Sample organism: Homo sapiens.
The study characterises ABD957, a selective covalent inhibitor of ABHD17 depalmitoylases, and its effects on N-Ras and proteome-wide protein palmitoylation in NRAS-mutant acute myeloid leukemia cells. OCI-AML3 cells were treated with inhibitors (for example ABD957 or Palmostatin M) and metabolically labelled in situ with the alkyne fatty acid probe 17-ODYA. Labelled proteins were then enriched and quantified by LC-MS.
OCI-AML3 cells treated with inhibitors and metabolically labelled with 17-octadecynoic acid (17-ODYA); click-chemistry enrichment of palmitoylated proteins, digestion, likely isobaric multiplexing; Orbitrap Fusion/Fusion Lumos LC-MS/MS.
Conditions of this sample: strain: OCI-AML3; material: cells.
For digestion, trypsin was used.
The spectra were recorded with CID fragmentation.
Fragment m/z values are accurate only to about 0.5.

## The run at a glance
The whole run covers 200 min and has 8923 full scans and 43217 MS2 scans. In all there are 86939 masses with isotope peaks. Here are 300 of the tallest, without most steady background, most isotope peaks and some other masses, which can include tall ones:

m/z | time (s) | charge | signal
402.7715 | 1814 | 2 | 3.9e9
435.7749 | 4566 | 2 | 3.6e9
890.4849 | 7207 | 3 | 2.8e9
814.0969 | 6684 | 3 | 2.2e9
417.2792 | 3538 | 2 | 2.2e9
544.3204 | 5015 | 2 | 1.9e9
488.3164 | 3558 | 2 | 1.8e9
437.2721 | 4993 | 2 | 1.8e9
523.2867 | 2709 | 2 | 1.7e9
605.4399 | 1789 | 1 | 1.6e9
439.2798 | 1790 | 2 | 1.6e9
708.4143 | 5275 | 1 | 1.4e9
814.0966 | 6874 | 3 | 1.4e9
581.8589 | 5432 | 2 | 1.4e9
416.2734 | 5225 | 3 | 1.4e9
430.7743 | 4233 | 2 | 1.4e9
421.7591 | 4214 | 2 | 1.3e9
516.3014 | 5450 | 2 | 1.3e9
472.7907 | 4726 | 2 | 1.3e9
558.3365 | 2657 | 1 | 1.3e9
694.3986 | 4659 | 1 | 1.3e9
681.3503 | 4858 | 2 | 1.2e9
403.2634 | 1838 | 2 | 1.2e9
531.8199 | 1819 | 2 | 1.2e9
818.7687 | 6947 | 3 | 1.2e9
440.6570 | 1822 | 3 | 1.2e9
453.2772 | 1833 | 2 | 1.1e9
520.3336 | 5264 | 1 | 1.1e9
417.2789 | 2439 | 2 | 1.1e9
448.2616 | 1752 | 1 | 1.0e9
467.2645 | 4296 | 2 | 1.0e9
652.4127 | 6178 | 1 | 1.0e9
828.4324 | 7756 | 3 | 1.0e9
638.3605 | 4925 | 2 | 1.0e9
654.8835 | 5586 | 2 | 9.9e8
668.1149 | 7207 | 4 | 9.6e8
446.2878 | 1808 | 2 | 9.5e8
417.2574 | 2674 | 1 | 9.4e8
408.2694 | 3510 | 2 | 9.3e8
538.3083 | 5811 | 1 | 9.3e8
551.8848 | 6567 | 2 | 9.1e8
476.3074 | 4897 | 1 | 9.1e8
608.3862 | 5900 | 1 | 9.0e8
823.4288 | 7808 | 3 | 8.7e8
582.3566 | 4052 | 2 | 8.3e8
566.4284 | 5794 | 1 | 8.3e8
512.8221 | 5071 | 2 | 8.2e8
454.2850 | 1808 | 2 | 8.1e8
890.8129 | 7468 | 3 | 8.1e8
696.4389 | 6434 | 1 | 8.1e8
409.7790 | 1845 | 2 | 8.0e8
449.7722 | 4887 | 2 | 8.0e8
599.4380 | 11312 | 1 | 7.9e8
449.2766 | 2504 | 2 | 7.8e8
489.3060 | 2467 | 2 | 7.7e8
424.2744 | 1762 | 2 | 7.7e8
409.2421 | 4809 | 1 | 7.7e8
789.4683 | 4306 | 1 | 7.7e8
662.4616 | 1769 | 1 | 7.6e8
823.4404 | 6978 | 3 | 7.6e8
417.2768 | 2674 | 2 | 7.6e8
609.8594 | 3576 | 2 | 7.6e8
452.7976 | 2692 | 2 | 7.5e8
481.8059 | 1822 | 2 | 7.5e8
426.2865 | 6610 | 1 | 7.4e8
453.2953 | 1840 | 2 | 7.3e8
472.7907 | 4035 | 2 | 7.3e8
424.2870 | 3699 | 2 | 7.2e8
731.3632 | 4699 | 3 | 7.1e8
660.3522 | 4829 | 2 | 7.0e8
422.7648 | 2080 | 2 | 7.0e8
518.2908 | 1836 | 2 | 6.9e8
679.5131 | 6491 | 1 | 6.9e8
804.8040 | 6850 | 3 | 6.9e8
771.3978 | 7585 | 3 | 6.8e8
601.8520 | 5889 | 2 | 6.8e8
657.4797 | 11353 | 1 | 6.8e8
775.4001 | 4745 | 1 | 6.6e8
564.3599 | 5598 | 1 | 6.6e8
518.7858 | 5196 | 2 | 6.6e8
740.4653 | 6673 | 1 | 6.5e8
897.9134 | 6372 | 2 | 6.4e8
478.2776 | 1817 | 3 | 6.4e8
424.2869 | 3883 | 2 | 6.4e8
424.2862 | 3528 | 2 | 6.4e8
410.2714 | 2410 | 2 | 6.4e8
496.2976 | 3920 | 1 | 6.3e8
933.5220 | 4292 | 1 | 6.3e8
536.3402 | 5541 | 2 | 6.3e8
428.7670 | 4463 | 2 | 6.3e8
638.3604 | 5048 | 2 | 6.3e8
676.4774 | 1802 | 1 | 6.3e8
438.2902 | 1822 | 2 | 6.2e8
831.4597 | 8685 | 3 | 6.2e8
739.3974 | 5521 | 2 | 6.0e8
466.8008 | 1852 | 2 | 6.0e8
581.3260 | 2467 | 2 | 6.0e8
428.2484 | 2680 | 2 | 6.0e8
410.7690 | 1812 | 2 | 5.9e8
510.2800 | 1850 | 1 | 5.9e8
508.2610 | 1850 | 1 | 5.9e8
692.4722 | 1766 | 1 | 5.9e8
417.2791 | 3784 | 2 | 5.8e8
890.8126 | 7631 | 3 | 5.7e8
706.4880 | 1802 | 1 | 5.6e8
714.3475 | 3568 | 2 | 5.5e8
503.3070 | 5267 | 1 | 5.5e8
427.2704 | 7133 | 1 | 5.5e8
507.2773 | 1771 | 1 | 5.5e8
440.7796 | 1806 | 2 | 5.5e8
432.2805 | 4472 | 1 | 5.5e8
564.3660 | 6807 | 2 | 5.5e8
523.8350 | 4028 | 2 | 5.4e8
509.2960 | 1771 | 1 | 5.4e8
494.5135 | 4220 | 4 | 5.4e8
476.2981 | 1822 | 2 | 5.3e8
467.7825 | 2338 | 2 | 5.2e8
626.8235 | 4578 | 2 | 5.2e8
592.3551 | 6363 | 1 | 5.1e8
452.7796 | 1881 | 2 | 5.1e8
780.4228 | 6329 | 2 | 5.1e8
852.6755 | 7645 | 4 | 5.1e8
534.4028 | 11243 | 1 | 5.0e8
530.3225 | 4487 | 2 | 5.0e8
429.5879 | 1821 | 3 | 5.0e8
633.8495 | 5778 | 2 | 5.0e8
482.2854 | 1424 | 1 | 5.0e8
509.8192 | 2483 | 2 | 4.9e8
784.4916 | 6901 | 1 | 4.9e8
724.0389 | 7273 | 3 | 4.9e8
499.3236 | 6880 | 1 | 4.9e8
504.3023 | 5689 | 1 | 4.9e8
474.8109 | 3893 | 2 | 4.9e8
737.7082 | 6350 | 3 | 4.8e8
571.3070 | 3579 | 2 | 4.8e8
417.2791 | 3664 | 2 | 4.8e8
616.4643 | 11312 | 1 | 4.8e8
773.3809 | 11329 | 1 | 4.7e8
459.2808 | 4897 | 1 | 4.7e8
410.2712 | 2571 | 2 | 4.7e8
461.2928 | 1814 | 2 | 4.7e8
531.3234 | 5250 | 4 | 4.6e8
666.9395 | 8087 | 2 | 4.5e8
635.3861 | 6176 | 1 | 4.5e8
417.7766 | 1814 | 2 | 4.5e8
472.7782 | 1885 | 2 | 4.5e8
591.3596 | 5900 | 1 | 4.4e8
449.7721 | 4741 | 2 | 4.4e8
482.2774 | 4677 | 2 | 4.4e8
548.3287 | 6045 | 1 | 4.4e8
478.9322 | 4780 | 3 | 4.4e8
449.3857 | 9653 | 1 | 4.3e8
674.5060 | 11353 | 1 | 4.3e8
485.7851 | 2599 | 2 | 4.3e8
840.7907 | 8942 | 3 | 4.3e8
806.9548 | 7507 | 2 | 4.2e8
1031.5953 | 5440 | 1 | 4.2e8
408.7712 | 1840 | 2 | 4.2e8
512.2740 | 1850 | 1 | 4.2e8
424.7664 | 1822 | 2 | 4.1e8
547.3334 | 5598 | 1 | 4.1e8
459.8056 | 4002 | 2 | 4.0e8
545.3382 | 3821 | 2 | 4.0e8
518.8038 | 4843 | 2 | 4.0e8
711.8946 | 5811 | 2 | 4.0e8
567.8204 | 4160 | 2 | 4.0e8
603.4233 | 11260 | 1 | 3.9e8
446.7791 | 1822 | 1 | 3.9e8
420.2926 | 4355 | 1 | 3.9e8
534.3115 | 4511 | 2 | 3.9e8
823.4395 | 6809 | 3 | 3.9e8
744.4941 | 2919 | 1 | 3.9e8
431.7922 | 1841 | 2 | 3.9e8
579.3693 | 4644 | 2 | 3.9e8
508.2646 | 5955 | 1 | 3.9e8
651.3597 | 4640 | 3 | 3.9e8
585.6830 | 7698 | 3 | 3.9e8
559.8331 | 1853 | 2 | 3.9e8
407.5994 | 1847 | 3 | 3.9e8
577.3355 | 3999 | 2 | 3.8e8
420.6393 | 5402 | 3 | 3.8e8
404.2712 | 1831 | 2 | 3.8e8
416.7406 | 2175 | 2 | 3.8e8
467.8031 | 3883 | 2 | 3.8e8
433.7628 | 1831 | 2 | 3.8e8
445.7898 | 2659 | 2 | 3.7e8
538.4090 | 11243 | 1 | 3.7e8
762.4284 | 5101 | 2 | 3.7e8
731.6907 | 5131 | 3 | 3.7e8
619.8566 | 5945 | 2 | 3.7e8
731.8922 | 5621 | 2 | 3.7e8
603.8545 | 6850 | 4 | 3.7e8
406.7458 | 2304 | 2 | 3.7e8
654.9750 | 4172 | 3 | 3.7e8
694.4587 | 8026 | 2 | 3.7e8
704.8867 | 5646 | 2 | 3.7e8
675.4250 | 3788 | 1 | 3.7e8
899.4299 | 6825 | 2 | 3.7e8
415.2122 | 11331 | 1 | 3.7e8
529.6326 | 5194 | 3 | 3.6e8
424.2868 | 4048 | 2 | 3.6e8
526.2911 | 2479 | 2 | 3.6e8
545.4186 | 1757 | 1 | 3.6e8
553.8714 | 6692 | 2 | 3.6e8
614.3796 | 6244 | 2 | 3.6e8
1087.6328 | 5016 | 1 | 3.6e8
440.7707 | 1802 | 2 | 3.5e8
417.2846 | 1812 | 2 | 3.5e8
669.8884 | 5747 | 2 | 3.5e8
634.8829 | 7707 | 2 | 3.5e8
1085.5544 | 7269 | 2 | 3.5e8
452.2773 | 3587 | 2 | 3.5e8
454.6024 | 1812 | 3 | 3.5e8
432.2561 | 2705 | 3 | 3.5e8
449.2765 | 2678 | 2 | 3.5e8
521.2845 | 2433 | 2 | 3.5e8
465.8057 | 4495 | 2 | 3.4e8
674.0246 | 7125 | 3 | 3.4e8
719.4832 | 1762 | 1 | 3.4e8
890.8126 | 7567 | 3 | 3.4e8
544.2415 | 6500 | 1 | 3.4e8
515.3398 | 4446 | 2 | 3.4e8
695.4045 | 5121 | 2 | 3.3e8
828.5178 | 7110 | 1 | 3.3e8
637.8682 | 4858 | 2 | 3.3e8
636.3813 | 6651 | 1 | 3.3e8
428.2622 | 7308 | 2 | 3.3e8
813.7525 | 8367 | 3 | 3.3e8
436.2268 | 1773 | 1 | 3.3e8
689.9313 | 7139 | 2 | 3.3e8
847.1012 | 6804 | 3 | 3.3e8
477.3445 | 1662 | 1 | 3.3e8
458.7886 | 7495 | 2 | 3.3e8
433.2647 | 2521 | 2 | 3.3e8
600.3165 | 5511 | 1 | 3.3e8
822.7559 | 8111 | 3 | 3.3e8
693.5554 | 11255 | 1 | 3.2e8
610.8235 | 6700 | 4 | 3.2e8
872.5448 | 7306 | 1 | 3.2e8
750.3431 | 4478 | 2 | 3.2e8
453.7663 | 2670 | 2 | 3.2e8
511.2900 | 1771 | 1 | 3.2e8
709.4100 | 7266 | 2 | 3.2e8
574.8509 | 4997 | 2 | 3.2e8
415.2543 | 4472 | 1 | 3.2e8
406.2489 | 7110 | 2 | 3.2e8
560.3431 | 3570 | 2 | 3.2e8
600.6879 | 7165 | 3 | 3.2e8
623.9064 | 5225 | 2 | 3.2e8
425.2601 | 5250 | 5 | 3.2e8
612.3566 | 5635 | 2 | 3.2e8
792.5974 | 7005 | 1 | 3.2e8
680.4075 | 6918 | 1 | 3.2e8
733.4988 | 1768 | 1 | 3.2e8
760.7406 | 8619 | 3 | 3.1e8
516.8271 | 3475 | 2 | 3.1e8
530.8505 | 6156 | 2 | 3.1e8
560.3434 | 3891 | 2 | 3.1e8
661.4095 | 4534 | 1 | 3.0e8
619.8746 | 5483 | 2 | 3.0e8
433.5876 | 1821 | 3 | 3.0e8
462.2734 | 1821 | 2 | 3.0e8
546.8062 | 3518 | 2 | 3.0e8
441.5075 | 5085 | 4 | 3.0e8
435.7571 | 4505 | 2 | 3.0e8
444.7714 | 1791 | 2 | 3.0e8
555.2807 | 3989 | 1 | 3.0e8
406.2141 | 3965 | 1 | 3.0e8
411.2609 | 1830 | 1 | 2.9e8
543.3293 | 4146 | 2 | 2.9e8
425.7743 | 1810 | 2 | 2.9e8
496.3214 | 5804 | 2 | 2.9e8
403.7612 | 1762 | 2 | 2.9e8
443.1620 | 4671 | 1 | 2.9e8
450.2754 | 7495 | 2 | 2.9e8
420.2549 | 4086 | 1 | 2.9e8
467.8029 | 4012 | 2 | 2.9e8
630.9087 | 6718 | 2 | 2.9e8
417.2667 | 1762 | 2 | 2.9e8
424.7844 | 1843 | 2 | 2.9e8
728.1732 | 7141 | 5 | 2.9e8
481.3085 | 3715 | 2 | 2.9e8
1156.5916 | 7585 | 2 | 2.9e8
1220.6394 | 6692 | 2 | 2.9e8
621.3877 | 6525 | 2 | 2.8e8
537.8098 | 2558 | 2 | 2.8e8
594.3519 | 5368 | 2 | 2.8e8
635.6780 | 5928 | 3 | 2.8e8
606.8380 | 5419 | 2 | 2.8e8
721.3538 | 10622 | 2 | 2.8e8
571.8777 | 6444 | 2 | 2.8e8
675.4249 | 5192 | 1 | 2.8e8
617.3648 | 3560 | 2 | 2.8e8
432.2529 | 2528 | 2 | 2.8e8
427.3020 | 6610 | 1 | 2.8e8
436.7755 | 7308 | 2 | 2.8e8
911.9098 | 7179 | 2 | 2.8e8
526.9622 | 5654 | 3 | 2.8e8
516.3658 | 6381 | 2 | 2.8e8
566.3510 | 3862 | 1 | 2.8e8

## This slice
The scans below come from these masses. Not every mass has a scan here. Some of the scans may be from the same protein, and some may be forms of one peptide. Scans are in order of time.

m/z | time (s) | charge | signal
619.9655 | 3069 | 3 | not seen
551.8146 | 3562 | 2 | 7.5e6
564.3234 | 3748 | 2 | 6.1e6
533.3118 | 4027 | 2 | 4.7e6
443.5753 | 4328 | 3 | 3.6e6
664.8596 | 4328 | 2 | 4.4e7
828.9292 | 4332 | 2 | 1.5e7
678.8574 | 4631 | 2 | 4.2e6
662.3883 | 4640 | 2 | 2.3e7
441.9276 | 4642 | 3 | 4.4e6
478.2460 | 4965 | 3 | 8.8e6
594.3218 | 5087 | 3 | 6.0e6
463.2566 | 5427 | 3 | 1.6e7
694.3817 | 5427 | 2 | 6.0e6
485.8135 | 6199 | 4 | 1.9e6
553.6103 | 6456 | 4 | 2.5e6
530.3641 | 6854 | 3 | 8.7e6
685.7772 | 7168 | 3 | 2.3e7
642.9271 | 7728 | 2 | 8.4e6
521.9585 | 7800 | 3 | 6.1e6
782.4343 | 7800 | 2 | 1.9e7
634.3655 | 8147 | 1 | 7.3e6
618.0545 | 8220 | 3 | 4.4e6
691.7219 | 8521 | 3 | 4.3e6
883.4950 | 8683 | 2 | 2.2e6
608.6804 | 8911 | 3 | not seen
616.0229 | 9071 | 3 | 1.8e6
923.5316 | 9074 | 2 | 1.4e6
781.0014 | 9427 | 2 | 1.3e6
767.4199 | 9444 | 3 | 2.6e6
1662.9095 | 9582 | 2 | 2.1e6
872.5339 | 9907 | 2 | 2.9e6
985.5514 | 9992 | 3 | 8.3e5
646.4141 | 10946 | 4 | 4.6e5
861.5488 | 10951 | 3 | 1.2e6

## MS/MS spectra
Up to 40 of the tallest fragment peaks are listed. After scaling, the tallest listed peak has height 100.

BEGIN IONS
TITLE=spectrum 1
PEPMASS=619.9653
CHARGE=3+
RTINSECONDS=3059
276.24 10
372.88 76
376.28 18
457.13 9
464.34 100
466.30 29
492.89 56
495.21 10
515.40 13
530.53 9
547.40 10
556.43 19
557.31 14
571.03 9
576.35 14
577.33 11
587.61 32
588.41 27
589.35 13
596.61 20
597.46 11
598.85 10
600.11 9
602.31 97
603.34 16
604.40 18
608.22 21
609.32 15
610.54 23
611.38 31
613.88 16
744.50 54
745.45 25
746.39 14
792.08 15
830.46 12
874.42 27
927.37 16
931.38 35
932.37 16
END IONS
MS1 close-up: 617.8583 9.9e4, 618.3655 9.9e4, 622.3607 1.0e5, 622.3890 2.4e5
Explained peaks: y2 at 276.24, y5 at 547.40, y8 at 830.46, y9 at 927.37, y9(2+) at 464.34, y10(2+) at 492.89, b6 at 874.42, b7 at 931.38, b14(2+) at 792.08, b7 M+1 at 932.37
First choice: [+229.1629]-SEANDQGPPGEDGVTR - highly likely

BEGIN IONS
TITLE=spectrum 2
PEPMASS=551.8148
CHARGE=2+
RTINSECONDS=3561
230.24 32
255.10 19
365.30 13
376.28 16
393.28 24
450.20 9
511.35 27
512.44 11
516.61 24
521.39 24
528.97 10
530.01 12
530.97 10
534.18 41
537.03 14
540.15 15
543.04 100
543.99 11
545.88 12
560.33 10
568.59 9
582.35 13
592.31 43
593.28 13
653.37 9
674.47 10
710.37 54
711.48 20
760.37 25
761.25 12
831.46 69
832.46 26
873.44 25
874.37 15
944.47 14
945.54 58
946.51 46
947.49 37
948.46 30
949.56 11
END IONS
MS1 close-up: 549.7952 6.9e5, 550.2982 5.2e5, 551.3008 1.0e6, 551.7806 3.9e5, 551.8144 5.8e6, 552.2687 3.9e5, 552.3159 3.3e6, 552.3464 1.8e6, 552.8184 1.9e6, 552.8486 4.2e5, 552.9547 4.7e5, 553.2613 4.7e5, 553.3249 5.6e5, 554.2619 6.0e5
Explained peaks: y5 at 511.35, y6 at 582.35, y7 at 653.37, y8 at 710.37, b1 at 393.28, b2 at 450.20, b3 at 521.39, b4 at 592.31, b6 at 760.37, b7 at 831.46, y2-17 at 255.10, a1 at 365.30, prec-18(2+) at 543.04, y5 M+1 at 512.44, b4 M+1 at 593.28, y8 M+1 at 711.48, b6 M+1 at 761.25, b7 M+1 at 832.46
First choice: [+229.1629]-YGAAPAAPR - almost certain

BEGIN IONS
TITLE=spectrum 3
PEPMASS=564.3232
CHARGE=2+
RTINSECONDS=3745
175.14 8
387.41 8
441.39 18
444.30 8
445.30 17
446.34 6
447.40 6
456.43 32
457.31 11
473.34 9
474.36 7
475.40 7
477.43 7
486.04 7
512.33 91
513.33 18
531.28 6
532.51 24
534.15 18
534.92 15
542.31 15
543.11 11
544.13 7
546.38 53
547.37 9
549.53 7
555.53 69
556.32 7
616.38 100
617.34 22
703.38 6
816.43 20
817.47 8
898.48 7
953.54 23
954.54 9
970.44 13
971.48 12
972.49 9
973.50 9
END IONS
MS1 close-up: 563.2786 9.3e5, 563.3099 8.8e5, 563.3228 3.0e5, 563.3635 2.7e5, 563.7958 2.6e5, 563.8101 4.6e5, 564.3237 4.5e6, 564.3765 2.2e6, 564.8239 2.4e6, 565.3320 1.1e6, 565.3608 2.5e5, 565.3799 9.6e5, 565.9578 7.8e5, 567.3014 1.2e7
Explained peaks: y1 at 175.14, y4 at 512.33, b4 at 616.38, b5 at 703.38, b6 at 816.43, b7 at 953.54, b7(2+) at 477.43, a3 at 473.34, prec-18(2+) at 555.53, y4 M+1 at 513.33, b4 M+1 at 617.34, b6 M+1 at 817.47, b7 M+1 at 954.54
First choice: [+229.1629]-GLTDSIHR - highly likely

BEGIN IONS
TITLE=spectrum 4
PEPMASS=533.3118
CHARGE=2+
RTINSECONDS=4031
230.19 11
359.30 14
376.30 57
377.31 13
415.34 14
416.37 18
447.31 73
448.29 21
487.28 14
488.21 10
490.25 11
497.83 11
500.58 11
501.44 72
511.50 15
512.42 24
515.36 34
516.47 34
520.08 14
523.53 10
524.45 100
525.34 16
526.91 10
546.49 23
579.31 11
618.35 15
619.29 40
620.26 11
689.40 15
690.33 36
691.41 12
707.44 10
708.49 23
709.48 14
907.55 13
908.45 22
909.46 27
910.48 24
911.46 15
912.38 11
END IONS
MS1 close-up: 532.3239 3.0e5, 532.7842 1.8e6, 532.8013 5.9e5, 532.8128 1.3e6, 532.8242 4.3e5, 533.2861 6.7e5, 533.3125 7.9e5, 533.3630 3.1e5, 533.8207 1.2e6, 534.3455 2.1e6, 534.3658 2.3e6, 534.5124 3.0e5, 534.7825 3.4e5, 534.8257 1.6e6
Explained peaks: y1 at 376.30, y2 at 447.31, y3 at 546.49, y4 at 709.48, b5 at 619.29, b6 at 690.33, prec-18(2+) at 524.45, y1 M+1 at 377.31, y2 M+1 at 448.29, b5 M+1 at 620.26, b6 M+1 at 691.41
First choice: LNEYVAK[+229.1629] - highly likely

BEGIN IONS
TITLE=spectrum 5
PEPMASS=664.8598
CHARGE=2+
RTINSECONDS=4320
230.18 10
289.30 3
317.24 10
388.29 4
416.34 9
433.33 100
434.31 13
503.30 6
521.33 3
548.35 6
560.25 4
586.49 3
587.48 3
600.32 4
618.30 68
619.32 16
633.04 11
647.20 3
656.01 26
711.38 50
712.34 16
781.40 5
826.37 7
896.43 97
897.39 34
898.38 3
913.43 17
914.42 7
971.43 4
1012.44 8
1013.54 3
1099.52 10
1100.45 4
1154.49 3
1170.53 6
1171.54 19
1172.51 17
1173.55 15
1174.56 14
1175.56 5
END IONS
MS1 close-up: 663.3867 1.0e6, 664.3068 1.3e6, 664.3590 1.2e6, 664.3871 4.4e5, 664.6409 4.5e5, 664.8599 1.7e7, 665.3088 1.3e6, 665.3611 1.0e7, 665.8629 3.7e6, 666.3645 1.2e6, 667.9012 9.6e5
Explained peaks: y2 at 433.33, y3 at 548.35, y4 at 711.38, y5 at 826.37, y6 at 913.43, y7 at 1012.44, b1 at 317.24, b2 at 416.34, b3 at 503.30, b4 at 618.30, b5 at 781.40, b6 at 896.43, b4-18 at 600.32, a1 at 289.30, a2 at 388.29, prec-18(2+) at 656.01, y2 M+1 at 434.31, b4 M+1 at 619.32, y4 M+1 at 712.34, b6 M+1 at 897.39, y6 M+1 at 914.42, y7 M+1 at 1013.54
First choice: [+229.1629]-SVSDYDGK[+229.1629] - almost certain

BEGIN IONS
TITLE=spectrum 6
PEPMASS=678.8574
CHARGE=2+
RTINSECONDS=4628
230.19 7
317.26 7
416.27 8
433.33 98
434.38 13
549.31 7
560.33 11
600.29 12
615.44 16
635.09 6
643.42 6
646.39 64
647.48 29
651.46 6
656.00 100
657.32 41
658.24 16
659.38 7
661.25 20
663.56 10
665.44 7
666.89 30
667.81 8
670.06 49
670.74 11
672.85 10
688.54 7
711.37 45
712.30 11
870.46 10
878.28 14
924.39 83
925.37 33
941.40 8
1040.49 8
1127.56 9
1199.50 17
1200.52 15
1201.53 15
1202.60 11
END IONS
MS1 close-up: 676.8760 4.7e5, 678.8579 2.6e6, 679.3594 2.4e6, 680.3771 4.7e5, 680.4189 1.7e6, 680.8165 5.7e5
Relative to scan 5, this peptide measures about 28.00 Da heavier. Recurring here: scan 5's b1, b2, y2 and y4. Shifted by that mass: that scan's b4 to 646.39, b6 to 924.39, y6 to 941.40, y7 to 1040.49.
Explained peaks: y2 at 433.33, y4 at 711.37, y6 at 941.40, y7 at 1040.49, b1 at 317.26, b2 at 416.27, b4 at 646.39, b6 at 924.39, prec-18(2+) at 670.06, prec-17(2+) at 670.74, y2 M+1 at 434.38, b4 M+1 at 647.48, y4 M+1 at 712.30, b6 M+1 at 925.37
First choice: [+229.1629]-SVS[+27.9949]DYDGK[+229.1629] - highly likely

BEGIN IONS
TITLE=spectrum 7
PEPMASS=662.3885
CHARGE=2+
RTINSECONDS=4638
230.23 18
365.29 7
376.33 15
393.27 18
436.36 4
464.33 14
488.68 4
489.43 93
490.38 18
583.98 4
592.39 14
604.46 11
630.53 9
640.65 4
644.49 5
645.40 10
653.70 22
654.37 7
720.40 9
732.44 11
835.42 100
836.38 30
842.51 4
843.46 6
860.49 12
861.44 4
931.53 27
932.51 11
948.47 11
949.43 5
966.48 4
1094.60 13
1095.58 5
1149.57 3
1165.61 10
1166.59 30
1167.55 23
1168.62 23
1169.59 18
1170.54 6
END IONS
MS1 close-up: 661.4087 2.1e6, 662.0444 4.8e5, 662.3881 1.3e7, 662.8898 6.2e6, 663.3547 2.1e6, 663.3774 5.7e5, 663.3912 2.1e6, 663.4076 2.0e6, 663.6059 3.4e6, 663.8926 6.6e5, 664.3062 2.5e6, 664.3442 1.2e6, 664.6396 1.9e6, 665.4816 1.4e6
Explained peaks: y1 at 376.33, y2 at 489.43, y3 at 604.46, y4 at 732.44, y5 at 860.49, y6 at 931.53, b1 at 393.27, b2 at 464.33, b3 at 592.39, b4 at 720.40, b5 at 835.42, b6 at 948.47, y5-18 at 842.51, y5-17 at 843.46, a1 at 365.29, a2 at 436.36, prec-18(2+) at 653.70, y2 M+1 at 490.38, b5 M+1 at 836.38, y5 M+1 at 861.44, y6 M+1 at 932.51, b6 M+1 at 949.43
First choice: [+229.1629]-YAQQDLK[+229.1629] - almost certain

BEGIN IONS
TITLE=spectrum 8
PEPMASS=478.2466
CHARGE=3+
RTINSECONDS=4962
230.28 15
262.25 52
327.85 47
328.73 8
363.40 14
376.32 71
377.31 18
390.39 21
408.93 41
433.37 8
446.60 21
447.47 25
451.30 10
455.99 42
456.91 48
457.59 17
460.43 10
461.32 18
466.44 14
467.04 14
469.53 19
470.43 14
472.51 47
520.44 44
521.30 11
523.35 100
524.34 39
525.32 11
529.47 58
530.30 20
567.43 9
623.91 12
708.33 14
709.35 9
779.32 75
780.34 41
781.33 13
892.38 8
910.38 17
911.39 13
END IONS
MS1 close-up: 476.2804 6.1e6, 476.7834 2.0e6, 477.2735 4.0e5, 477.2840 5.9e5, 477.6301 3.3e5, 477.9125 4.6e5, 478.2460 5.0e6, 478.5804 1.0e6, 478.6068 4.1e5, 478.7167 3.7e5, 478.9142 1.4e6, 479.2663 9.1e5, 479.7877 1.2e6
Explained peaks: y2 or y5(2+) at 262.25, b5(2+) or y8(2+) at 455.99, b2 or y5 at 523.35, y8 or b5 at 910.38, prec-18(3+) at 472.51
First choice: [+229.1629]-RHNSWSSSSR - about even

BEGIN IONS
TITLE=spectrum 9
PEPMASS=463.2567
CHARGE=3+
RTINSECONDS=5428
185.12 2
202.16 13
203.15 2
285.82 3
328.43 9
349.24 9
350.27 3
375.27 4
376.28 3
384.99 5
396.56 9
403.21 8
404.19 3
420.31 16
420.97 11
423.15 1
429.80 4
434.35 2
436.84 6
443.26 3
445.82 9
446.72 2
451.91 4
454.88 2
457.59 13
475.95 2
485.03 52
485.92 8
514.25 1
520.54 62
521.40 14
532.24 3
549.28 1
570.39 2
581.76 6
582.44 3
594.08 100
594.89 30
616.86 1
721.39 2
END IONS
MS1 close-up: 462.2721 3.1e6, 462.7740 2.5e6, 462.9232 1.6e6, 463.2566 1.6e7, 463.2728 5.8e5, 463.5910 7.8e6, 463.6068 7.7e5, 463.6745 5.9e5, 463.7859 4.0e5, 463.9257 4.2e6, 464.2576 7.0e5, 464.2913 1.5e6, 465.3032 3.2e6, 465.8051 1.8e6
Explained peaks: y4(2+) at 328.43, y5(2+) at 384.99, y7(2+) at 485.03, y8(2+) at 520.54, y9(2+) at 594.08, y9(3+) at 396.56, b2 at 202.16, b3 at 349.24, b5 at 549.28, b2-17 at 185.12, b5-17 at 532.24, b4 or y6(2+) at 420.31, prec-18(3+) at 457.59, b3 M+1 at 350.27
First choice: SNFAEALAAHK[+229.1629] - almost certain

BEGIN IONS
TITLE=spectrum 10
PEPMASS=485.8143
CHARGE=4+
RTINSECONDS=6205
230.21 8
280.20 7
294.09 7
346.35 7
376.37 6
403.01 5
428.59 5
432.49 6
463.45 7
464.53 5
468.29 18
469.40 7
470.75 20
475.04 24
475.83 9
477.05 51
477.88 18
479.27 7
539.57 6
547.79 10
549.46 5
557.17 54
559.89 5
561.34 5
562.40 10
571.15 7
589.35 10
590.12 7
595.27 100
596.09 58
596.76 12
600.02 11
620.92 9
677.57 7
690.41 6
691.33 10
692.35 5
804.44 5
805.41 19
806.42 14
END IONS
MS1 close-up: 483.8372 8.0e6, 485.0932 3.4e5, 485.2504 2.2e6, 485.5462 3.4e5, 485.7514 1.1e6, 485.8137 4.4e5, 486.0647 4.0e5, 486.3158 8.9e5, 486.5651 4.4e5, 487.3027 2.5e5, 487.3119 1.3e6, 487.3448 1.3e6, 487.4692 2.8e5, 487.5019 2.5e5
Explained peaks: y7(2+) at 539.57, y8(2+) at 620.92, y9(2+) at 677.57, b3(2+) at 432.49, b5(2+) at 549.46, b6(2+) at 600.02, b8(3+) at 557.17
First choice: [+229.1629]-K[+229.1629]IYSFTLK[+229.1629]PR - almost certain

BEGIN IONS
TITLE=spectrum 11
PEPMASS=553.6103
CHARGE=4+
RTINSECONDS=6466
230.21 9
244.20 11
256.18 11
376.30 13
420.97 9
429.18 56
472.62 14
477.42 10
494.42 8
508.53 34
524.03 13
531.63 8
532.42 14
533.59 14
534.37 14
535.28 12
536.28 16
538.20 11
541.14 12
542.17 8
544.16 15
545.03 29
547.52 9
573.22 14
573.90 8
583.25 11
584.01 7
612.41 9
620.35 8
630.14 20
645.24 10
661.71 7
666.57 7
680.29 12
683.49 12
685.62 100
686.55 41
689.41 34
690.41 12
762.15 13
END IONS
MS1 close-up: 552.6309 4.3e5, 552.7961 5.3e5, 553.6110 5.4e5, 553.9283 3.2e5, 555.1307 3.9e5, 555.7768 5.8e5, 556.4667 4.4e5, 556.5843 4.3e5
Explained peaks: y1 at 376.30, y4 at 689.41, y5(2+) at 524.03, y7(2+) at 630.14, b5(2+) at 420.97, b6(2+) at 477.42, b8(2+) at 583.25, b9(2+) at 762.15, b9(3+) at 508.53, y4 M+1 at 690.41
First choice: [+229.1629]-RLQVNLLVK[+229.1629]PSEK[+229.1629] - almost certain

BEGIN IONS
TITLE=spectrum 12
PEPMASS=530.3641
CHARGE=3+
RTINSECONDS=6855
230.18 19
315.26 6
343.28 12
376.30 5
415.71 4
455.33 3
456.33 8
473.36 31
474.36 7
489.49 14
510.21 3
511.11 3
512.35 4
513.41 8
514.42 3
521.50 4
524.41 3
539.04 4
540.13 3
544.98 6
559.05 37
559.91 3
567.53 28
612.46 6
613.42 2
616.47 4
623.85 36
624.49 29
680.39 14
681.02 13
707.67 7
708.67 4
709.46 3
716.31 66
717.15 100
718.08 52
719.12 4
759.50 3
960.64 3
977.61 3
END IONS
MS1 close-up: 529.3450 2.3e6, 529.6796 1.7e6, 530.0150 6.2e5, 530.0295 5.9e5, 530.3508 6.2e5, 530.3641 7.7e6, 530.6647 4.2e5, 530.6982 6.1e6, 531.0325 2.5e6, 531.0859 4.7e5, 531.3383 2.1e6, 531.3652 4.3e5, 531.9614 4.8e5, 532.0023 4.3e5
Explained peaks: y1 at 376.30, y2 at 473.36, y4 at 977.61, y4(2+) at 489.49, y5(2+) at 539.04, y6(2+) at 567.53, y7(2+) at 623.85, b1 at 343.28, b2 at 456.33, b3 at 513.41, b4 at 612.46, b5 at 759.50, b6(2+) at 559.05, y2-18 at 455.33, y4-17 at 960.64, a1 at 315.26, y2 M+1 at 474.36, b3 M+1 at 514.42, b4 M+1 at 613.42
First choice: [+229.1629]-IIGVFK[+229.1629]PK[+229.1629] - almost certain

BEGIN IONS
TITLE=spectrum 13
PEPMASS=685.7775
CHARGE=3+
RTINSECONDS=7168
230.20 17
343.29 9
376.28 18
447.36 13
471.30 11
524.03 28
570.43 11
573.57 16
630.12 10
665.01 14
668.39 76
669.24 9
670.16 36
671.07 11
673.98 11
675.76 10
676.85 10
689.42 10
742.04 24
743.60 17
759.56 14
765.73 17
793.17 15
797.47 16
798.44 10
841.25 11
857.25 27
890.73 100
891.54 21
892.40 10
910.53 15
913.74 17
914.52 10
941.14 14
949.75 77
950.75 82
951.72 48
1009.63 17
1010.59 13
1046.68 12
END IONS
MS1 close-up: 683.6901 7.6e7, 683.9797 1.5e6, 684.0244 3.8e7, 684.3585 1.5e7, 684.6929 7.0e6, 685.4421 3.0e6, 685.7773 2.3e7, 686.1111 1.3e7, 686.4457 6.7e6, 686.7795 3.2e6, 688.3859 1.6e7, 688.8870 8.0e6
Compared with scan 11, the neutral mass is about 156.10 Da lighter. The peaks in common include scan 11's y1, y4, y5(2+) and y7(2+).
Explained peaks: y1 at 376.28, y4 at 689.42, y5 at 1046.68, y5(2+) at 524.03, y6(2+) at 573.57, y7(2+) at 630.12, y9(2+) at 743.60, y10(2+) at 793.17, y11(2+) at 857.25, b1 at 343.29, b2 at 471.30, b3 at 570.43, b5 at 797.47, b6 at 910.53, b7 at 1009.63, b5 M+1 at 798.44, b7 M+1 at 1010.59
First choice: [+229.1629]-LQVNLLVK[+229.1629]PSEK[+229.1629] - almost certain

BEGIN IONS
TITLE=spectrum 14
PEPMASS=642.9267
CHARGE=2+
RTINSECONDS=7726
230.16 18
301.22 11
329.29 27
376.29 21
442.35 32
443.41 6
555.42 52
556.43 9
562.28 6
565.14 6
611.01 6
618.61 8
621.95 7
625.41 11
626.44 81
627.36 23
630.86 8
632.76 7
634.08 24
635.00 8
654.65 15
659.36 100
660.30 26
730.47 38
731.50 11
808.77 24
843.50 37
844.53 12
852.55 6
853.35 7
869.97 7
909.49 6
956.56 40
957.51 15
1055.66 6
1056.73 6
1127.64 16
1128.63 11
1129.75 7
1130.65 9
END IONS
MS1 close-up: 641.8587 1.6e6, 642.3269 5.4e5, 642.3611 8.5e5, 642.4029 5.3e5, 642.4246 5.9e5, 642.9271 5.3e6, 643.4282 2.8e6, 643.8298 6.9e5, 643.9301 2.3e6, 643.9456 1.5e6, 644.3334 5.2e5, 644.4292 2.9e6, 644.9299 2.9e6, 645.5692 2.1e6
Explained peaks: y1 at 376.29, y2 at 562.28, y3 at 659.36, y4 at 730.47, y5 at 843.50, y6 at 956.56, b1 at 329.29, b2 at 442.35, b3 at 555.42, b4 at 626.44, b6 at 909.49, a1 at 301.22, prec-18(2+) at 634.08, b2 M+1 at 443.41, b3 M+1 at 556.43, b4 M+1 at 627.36, y3 M+1 at 660.30, y4 M+1 at 731.50, y5 M+1 at 844.53, y6 M+1 at 957.51
First choice: [+229.1629]-VILAPWK[+229.1629] - almost certain

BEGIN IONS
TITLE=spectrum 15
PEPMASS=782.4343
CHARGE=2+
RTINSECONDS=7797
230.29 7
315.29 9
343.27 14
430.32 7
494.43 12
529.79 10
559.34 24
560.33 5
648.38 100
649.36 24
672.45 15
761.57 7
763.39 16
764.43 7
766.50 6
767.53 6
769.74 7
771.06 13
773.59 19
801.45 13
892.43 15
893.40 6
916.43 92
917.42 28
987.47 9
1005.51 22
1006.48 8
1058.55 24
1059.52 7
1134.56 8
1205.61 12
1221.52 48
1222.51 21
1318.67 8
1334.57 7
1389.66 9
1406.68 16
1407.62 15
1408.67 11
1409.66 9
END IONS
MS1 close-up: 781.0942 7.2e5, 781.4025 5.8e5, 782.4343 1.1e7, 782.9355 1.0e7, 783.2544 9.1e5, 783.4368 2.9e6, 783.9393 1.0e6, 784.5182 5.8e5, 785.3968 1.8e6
Explained peaks: y6 at 648.38, y7 at 763.39, y8 at 892.43, y9 at 1005.51, y10 at 1134.56, y11 at 1221.52, b1 at 343.27, b2 at 430.32, b3 at 559.34, b4 at 672.45, b5 at 801.45, b6 at 916.43, b7 at 987.47, b8 at 1058.55, b9 at 1205.61, b10 at 1318.67, b11 at 1389.66, y9-18(2+) at 494.43, a1 at 315.29, prec-18(2+) at 773.59, y6 M+1 at 649.36, y7 M+1 at 764.43, y8 M+1 at 893.40, b6 M+1 at 917.42, y9 M+1 at 1006.48, b8 M+1 at 1059.52, y11 M+1 at 1222.51
First choice: [+229.1629]-ISEIEDAAFLAR - almost certain

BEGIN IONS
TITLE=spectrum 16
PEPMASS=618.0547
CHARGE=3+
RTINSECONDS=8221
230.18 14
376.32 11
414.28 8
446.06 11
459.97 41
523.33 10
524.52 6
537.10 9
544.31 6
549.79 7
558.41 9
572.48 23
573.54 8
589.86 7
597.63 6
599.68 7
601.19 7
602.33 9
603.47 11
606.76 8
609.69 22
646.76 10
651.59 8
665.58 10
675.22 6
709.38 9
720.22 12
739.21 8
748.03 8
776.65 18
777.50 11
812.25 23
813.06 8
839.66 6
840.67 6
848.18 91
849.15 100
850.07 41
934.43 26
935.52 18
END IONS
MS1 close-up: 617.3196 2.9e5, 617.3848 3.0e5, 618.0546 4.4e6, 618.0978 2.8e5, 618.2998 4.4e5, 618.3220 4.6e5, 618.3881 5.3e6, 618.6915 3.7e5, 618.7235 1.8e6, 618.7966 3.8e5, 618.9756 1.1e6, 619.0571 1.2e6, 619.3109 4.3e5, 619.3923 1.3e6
Explained peaks: y1 at 376.32, y2 at 523.33, y3 at 709.38, y6 at 934.43, y7(2+) at 646.76, y8(2+) at 720.22, y9(2+) at 776.65, b2 at 414.28, b4(2+) at 459.97, b6(2+) at 537.10, b7(2+) at 572.48, b8(2+) at 665.58, b9(2+) at 739.21, y6 M+1 at 935.52
First choice: [+229.1629]-ALFK[+229.1629]PGAWFK[+229.1629] - almost certain

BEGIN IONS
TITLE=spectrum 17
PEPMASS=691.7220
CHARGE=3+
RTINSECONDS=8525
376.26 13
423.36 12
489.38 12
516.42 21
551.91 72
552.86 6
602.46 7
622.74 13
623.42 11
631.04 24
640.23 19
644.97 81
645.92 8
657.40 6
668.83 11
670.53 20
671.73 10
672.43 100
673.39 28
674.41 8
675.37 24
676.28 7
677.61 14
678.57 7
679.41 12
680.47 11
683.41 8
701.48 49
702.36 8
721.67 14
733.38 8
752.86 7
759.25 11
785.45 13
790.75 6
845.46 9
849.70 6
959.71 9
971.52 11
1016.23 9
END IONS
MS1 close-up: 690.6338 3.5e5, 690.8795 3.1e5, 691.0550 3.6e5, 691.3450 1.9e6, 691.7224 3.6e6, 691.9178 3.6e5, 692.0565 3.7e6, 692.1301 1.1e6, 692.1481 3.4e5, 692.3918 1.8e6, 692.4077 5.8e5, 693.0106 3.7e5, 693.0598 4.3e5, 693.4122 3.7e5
Explained peaks: y1 at 376.26, y4 at 672.43, y5 at 785.45, y6 at 971.52, y9(2+) at 683.41, b5 at 845.46, b5(2+) at 423.36, b6(2+) at 516.42, b7(2+) at 551.91, b8(2+) at 644.97, b9(2+) at 701.48, b12(2+) at 849.70, y4 M+1 at 673.39
First choice: [+229.1629]-AYPFHWAWLPQAK[+229.1629] - almost certain

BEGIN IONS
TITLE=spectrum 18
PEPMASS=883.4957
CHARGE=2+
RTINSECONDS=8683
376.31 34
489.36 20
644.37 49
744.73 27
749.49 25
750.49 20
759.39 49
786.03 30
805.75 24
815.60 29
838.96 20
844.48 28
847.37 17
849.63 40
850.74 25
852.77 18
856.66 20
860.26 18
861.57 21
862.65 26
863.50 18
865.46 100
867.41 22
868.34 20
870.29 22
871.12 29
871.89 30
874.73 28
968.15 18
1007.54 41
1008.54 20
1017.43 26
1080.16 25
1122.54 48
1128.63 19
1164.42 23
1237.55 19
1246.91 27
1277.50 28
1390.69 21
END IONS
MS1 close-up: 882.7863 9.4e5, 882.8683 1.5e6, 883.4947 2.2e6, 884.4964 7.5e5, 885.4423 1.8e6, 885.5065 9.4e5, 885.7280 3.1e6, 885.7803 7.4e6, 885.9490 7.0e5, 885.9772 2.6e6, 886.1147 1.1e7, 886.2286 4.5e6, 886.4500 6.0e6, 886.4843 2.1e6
Explained peaks: y1 at 376.31, y2 at 489.36, y4 at 749.49, y6 at 1007.54, y7 at 1122.54, y8 at 1237.55, b3 at 644.37, b4 at 759.39, b6 at 1017.43, b7 at 1164.42, b8 at 1277.50, b9 at 1390.69, y5-17 at 861.57, b5-18 at 870.29, prec-18(2+) at 874.73, y6 M+1 at 1008.54
First choice: [+229.1629]-WIDDEEFLIK[+229.1629] - almost certain

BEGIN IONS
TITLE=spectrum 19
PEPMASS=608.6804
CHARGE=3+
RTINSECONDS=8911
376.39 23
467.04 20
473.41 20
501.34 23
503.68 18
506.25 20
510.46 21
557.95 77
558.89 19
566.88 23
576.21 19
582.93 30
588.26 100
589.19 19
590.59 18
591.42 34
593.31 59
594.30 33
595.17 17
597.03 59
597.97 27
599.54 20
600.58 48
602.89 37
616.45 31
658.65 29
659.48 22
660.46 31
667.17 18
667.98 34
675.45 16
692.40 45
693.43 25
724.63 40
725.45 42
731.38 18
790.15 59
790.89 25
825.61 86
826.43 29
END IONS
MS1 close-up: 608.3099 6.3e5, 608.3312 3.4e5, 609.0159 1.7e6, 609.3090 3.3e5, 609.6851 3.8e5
Explained peaks: y4 at 506.25, y5 at 593.31, y6 at 692.40, y10(2+) at 503.68, y15(2+) at 724.63, b5 at 731.38, b9(2+) at 510.46, b10(2+) at 566.88, b11(2+) at 616.45, b14(2+) at 790.15, b15(2+) at 825.61, y5-17 at 576.21, b9-18(2+) at 501.34, b10-18(2+) at 557.95, prec-18(3+) at 602.89, y6 M+1 at 693.43
First choice: [+229.1629]-FALGLSGGSLVSM[+15.9949]LAR - highly likely

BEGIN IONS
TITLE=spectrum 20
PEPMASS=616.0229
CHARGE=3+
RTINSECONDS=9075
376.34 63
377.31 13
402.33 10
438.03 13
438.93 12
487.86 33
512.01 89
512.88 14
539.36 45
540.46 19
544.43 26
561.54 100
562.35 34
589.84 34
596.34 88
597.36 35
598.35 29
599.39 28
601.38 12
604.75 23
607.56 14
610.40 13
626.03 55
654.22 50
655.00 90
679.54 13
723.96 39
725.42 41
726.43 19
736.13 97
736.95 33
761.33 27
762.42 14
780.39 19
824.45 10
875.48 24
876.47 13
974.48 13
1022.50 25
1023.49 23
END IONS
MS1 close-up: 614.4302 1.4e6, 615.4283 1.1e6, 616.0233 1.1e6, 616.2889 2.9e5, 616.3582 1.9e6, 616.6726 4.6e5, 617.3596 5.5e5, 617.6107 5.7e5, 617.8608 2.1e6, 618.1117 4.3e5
Explained peaks: y1 at 376.34, y2 at 539.36, y3 at 596.34, y4 at 725.42, y5 at 824.45, y10(2+) at 723.96, b6 at 875.48, b7 at 1022.50, b7(2+) at 512.01, b8(2+) at 561.54, b9(2+) at 626.03, b10(2+) at 654.22, b11(2+) at 736.13, prec-18(3+) at 610.40, y1 M+1 at 377.31, y2 M+1 at 540.46, y3 M+1 at 597.36, y4 M+1 at 726.43, b6 M+1 at 876.47
First choice: [+229.1629]-IGSFQLFVEGYK[+229.1629] - almost certain

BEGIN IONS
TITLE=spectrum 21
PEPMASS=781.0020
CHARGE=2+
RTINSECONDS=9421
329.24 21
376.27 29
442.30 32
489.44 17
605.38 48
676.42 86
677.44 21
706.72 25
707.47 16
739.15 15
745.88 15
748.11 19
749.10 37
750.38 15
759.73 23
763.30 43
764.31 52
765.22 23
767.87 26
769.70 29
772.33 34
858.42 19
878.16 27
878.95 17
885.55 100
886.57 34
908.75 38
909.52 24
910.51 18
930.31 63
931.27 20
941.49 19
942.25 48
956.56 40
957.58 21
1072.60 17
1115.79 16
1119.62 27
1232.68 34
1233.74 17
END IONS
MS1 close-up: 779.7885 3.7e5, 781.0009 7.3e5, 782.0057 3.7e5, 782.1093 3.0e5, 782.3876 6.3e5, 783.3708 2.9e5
Explained peaks: y1 at 376.27, y2 at 489.44, y5 at 885.55, y6 at 956.56, y7 at 1119.62, y8 at 1232.68, b1 at 329.24, b2 at 442.30, b3 at 605.38, b4 at 676.42, b7 at 1072.60, b6-18 at 941.49, prec-18(2+) at 772.33, b4 M+1 at 677.44, y5 M+1 at 886.57, y6 M+1 at 957.58, y8 M+1 at 1233.74
First choice: [+229.1629]-VLYAPWLLK[+229.1629] - almost certain

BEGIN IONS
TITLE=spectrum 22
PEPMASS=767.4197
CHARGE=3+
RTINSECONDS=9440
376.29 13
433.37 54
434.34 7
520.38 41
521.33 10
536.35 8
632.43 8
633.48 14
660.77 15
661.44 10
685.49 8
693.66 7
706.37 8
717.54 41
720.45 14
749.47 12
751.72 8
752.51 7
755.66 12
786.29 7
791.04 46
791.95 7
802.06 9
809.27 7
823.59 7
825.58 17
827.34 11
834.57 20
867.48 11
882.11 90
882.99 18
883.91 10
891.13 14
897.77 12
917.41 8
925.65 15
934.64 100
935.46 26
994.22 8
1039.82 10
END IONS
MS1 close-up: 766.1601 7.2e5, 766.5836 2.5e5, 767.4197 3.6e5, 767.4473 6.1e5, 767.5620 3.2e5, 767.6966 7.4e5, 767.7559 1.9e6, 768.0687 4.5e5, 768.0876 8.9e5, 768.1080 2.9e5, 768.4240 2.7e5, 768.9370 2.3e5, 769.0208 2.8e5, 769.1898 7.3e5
Explained peaks: y1 at 376.29, y2 at 433.37, y3 at 520.38, y4 at 633.48, y5 at 720.45, y6 at 867.48, b5 at 685.49, b7 at 917.41, b11(2+) at 632.43, b12(2+) at 660.77, b13(2+) at 717.54, b14(2+) at 791.04, b15(2+) at 834.57, b16(2+) at 891.13, b17(2+) at 934.64, b15-18(2+) at 825.58, b16-18(2+) at 882.11, b17-18(2+) at 925.65, y3 M+1 at 521.33
First choice: [+229.1629]-SPASLTMSGMAGLFSISGK[+229.1629] - almost certain

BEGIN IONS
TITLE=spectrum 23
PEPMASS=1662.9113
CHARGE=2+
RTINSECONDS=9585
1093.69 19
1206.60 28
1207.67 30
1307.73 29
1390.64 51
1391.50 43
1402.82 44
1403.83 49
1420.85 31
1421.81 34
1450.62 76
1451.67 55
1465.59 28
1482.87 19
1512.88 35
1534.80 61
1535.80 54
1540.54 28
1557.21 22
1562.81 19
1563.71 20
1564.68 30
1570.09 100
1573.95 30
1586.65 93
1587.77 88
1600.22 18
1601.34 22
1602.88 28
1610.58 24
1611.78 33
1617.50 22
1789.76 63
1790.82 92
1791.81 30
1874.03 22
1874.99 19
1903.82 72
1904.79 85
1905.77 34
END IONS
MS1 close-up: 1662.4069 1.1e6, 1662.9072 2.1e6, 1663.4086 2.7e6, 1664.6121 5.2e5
Explained peaks: y11 at 1450.62, y12 at 1563.71, y14 at 1789.76, y15 at 1903.82, b8 at 1093.69, b9 at 1206.60, b10 at 1307.73, b11 at 1420.85, b12 at 1534.80, b15 at 1874.03, b11-18 at 1402.82, b11-17 at 1403.83, y11 M+1 at 1451.67, b12 M+1 at 1535.80, b15 M+1 at 1874.99, y15 M+1 at 1904.79
First choice: [+229.1629]-LPIPESQVITINPELPVEEAAEDYAK[+229.1629] isolated at M+1 - highly likely

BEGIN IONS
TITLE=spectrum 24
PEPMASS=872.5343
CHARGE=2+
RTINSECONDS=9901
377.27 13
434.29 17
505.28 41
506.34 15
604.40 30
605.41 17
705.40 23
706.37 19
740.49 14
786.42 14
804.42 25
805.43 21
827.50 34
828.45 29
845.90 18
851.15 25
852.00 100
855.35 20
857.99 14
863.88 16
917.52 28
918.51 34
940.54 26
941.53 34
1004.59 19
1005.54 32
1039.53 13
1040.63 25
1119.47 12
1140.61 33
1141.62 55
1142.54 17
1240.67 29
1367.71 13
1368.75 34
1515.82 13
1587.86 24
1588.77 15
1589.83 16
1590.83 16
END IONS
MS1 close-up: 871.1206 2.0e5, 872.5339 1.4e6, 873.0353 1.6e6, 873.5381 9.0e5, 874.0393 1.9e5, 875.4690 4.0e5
Explained peaks: y6 at 740.49, y7 at 827.50, y8 at 940.54, y9 at 1039.53, y10 at 1140.61, y13 at 1367.71, b1 at 377.27, b2 at 434.29, b3 at 505.28, b4 at 604.40, b5 at 705.40, b6 at 804.42, b7 at 917.52, b8 at 1004.59, b6-18 at 786.42, b3 M+1 at 506.34
First choice: [+229.1629]-FGAVTVISPLELIR - almost certain

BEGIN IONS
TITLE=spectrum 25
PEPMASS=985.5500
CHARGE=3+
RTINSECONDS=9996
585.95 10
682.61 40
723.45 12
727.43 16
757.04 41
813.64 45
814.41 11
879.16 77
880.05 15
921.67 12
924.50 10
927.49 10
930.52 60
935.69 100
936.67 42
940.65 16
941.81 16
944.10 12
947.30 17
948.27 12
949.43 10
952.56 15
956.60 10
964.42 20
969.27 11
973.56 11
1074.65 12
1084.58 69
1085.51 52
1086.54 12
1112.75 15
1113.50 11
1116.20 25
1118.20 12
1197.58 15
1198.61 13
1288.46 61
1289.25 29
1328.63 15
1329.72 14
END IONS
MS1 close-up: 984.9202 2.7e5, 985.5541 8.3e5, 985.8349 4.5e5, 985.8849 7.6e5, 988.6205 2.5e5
Explained peaks: y4 at 727.43, y7 at 1084.58, y8 at 1197.58, y9 at 1328.63, y14(2+) at 940.65, y15(2+) at 969.27, b8 at 930.52, b10 at 1074.65, b14(2+) at 757.04, b15(2+) at 813.64, b16(2+) at 879.16, b17(2+) at 935.69, y7 M+1 at 1085.51, y8 M+1 at 1198.61, y9 M+1 at 1329.72
First choice: [+229.1629]-GGALLTSTSGPGFHLMLPFITSYK[+229.1629] isolated at M+1 - highly likely

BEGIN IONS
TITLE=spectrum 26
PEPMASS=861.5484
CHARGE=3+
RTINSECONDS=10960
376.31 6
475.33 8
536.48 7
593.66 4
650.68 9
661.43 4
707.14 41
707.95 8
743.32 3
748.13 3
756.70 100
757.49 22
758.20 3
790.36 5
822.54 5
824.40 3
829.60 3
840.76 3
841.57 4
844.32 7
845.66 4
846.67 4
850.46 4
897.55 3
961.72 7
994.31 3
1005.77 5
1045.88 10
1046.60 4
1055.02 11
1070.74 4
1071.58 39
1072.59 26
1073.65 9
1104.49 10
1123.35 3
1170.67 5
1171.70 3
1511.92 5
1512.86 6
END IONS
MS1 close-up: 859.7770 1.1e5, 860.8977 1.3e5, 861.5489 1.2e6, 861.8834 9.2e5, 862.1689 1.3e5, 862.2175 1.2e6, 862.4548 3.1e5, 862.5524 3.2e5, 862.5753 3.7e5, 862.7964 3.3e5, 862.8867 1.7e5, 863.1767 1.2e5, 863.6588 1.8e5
Explained peaks: y1 at 376.31, y2 at 475.33, y4 at 661.43, y5 at 790.36, y8 at 1071.58, y8(2+) at 536.48, y9 at 1170.67, b8(2+) at 650.68, b9(2+) at 707.14, b10 at 1511.92, b10(2+) at 756.70, b13(2+) at 897.55, b14(2+) at 961.72, b16(2+) at 1055.02, b17(2+) at 1104.49, b16-18(2+) at 1045.88, y9 M+1 at 1171.70
First choice: [+229.1629]-K[+229.1629]PFGAILNLVPLAESVVK[+229.1629] - almost certain

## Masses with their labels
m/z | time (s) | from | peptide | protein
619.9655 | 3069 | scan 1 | [+229.1629]-SEANDQGPPGEDGVTR | TMX4
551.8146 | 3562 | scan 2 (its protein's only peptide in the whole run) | [+229.1629]-YGAAPAAPR | FKRP (rests on one peptide)
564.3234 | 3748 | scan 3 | [+229.1629]-GLTDSIHR | CD53
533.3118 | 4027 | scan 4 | LNEYVAK[+229.1629] | CD53
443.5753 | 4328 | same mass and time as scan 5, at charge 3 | [+229.1629]-SVSDYDGK[+229.1629] | P4HB
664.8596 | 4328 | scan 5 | [+229.1629]-SVSDYDGK[+229.1629] | P4HB
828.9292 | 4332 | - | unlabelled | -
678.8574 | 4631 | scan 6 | [+229.1629]-SVS[+27.9949]DYDGK[+229.1629] | P4HB
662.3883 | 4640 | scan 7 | [+229.1629]-YAQQDLK[+229.1629] | TSPAN4
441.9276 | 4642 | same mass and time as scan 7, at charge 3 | [+229.1629]-YAQQDLK[+229.1629] | TSPAN4
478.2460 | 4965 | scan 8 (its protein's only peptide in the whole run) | [+229.1629]-RHNSWSSSSR (uncertain) | EDC3, if the peptide is right (rests on one peptide)
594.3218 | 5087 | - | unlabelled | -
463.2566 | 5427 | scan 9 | SNFAEALAAHK[+229.1629] | P4HB
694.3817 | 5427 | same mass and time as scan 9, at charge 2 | SNFAEALAAHK[+229.1629] | P4HB
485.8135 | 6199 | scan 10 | [+229.1629]-K[+229.1629]IYSFTLK[+229.1629]PR | NAT1
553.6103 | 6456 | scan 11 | [+229.1629]-RLQVNLLVK[+229.1629]PSEK[+229.1629] | CD36
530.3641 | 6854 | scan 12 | [+229.1629]-IIGVFK[+229.1629]PK[+229.1629] | PI4K2B
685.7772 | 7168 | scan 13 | [+229.1629]-LQVNLLVK[+229.1629]PSEK[+229.1629] | CD36
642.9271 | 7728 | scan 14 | [+229.1629]-VILAPWK[+229.1629] | PECAM1
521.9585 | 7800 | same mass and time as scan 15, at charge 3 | [+229.1629]-ISEIEDAAFLAR | ERLIN2 (or a close relative)
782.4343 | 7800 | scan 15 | [+229.1629]-ISEIEDAAFLAR | ERLIN2 (or a close relative)
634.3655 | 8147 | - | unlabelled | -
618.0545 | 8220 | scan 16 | [+229.1629]-ALFK[+229.1629]PGAWFK[+229.1629] | BYSL
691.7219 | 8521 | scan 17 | [+229.1629]-AYPFHWAWLPQAK[+229.1629] | PI4K2B
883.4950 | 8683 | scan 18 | [+229.1629]-WIDDEEFLIK[+229.1629] | PI4K2B
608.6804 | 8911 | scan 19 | [+229.1629]-FALGLSGGSLVSM[+15.9949]LAR | PGLS
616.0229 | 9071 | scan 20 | [+229.1629]-IGSFQLFVEGYK[+229.1629] | PI4K2B
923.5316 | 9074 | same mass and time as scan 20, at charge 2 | [+229.1629]-IGSFQLFVEGYK[+229.1629] | PI4K2B
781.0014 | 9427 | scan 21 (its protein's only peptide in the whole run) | [+229.1629]-VLYAPWLLK[+229.1629] | MFSD3 (rests on one peptide)
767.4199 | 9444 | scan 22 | [+229.1629]-SPASLTMSGMAGLFSISGK[+229.1629] | TMX4
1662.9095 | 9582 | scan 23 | [+229.1629]-LPIPESQVITINPELPVEEAAEDYAK[+229.1629] isolated at M+1 | PGLS
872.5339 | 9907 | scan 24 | [+229.1629]-FGAVTVISPLELIR | SLC25A40
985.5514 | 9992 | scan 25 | [+229.1629]-GGALLTSTSGPGFHLMLPFITSYK[+229.1629] isolated at M+1 | ERLIN2
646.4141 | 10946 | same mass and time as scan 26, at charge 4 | [+229.1629]-K[+229.1629]PFGAILNLVPLAESVVK[+229.1629] | TK1
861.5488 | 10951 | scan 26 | [+229.1629]-K[+229.1629]PFGAILNLVPLAESVVK[+229.1629] | TK1

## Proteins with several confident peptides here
- Scans 1 and 22: 2 peptides of Thioredoxin-related transmembrane protein 4 (TMX4, Q9H1E5). These scans cover residues 151-169 and 294-309 of its 349 residues.
- Scans 3 and 4: 2 peptides of Leukocyte surface antigen CD53 (CD53, P19397). These scans cover residues 110-124 of its 219 residues.
- Scans 5, 6 and 9: 2 peptides of Protein disulfide-isomerase (P4HB, P07237). These scans cover residues 32-42 and 264-271 of its 508 residues.
- Scans 11 and 13: 2 peptides of Platelet glycoprotein 4 (CD36, P16671). These scans cover residues 386-398 of its 472 residues.
- Scans 12, 17, 18 and 20: 4 peptides of Phosphatidylinositol 4-kinase type 2-beta (PI4K2B, Q8TCG2). These scans cover residues 143-150, 253-264, 330-339 and 359-371 of its 481 residues.
- Scans 15 and 25: 2 peptides of Erlin-2 (ERLIN2, O94905). These scans cover residues 37-60 and 242-253 of its 339 residues. 1 of the peptides could also come from a close relative.
- Scans 19 and 23: 2 peptides of 6-phosphogluconolactonase (PGLS, O95336). These scans cover residues 41-56 and 103-128 of its 258 residues.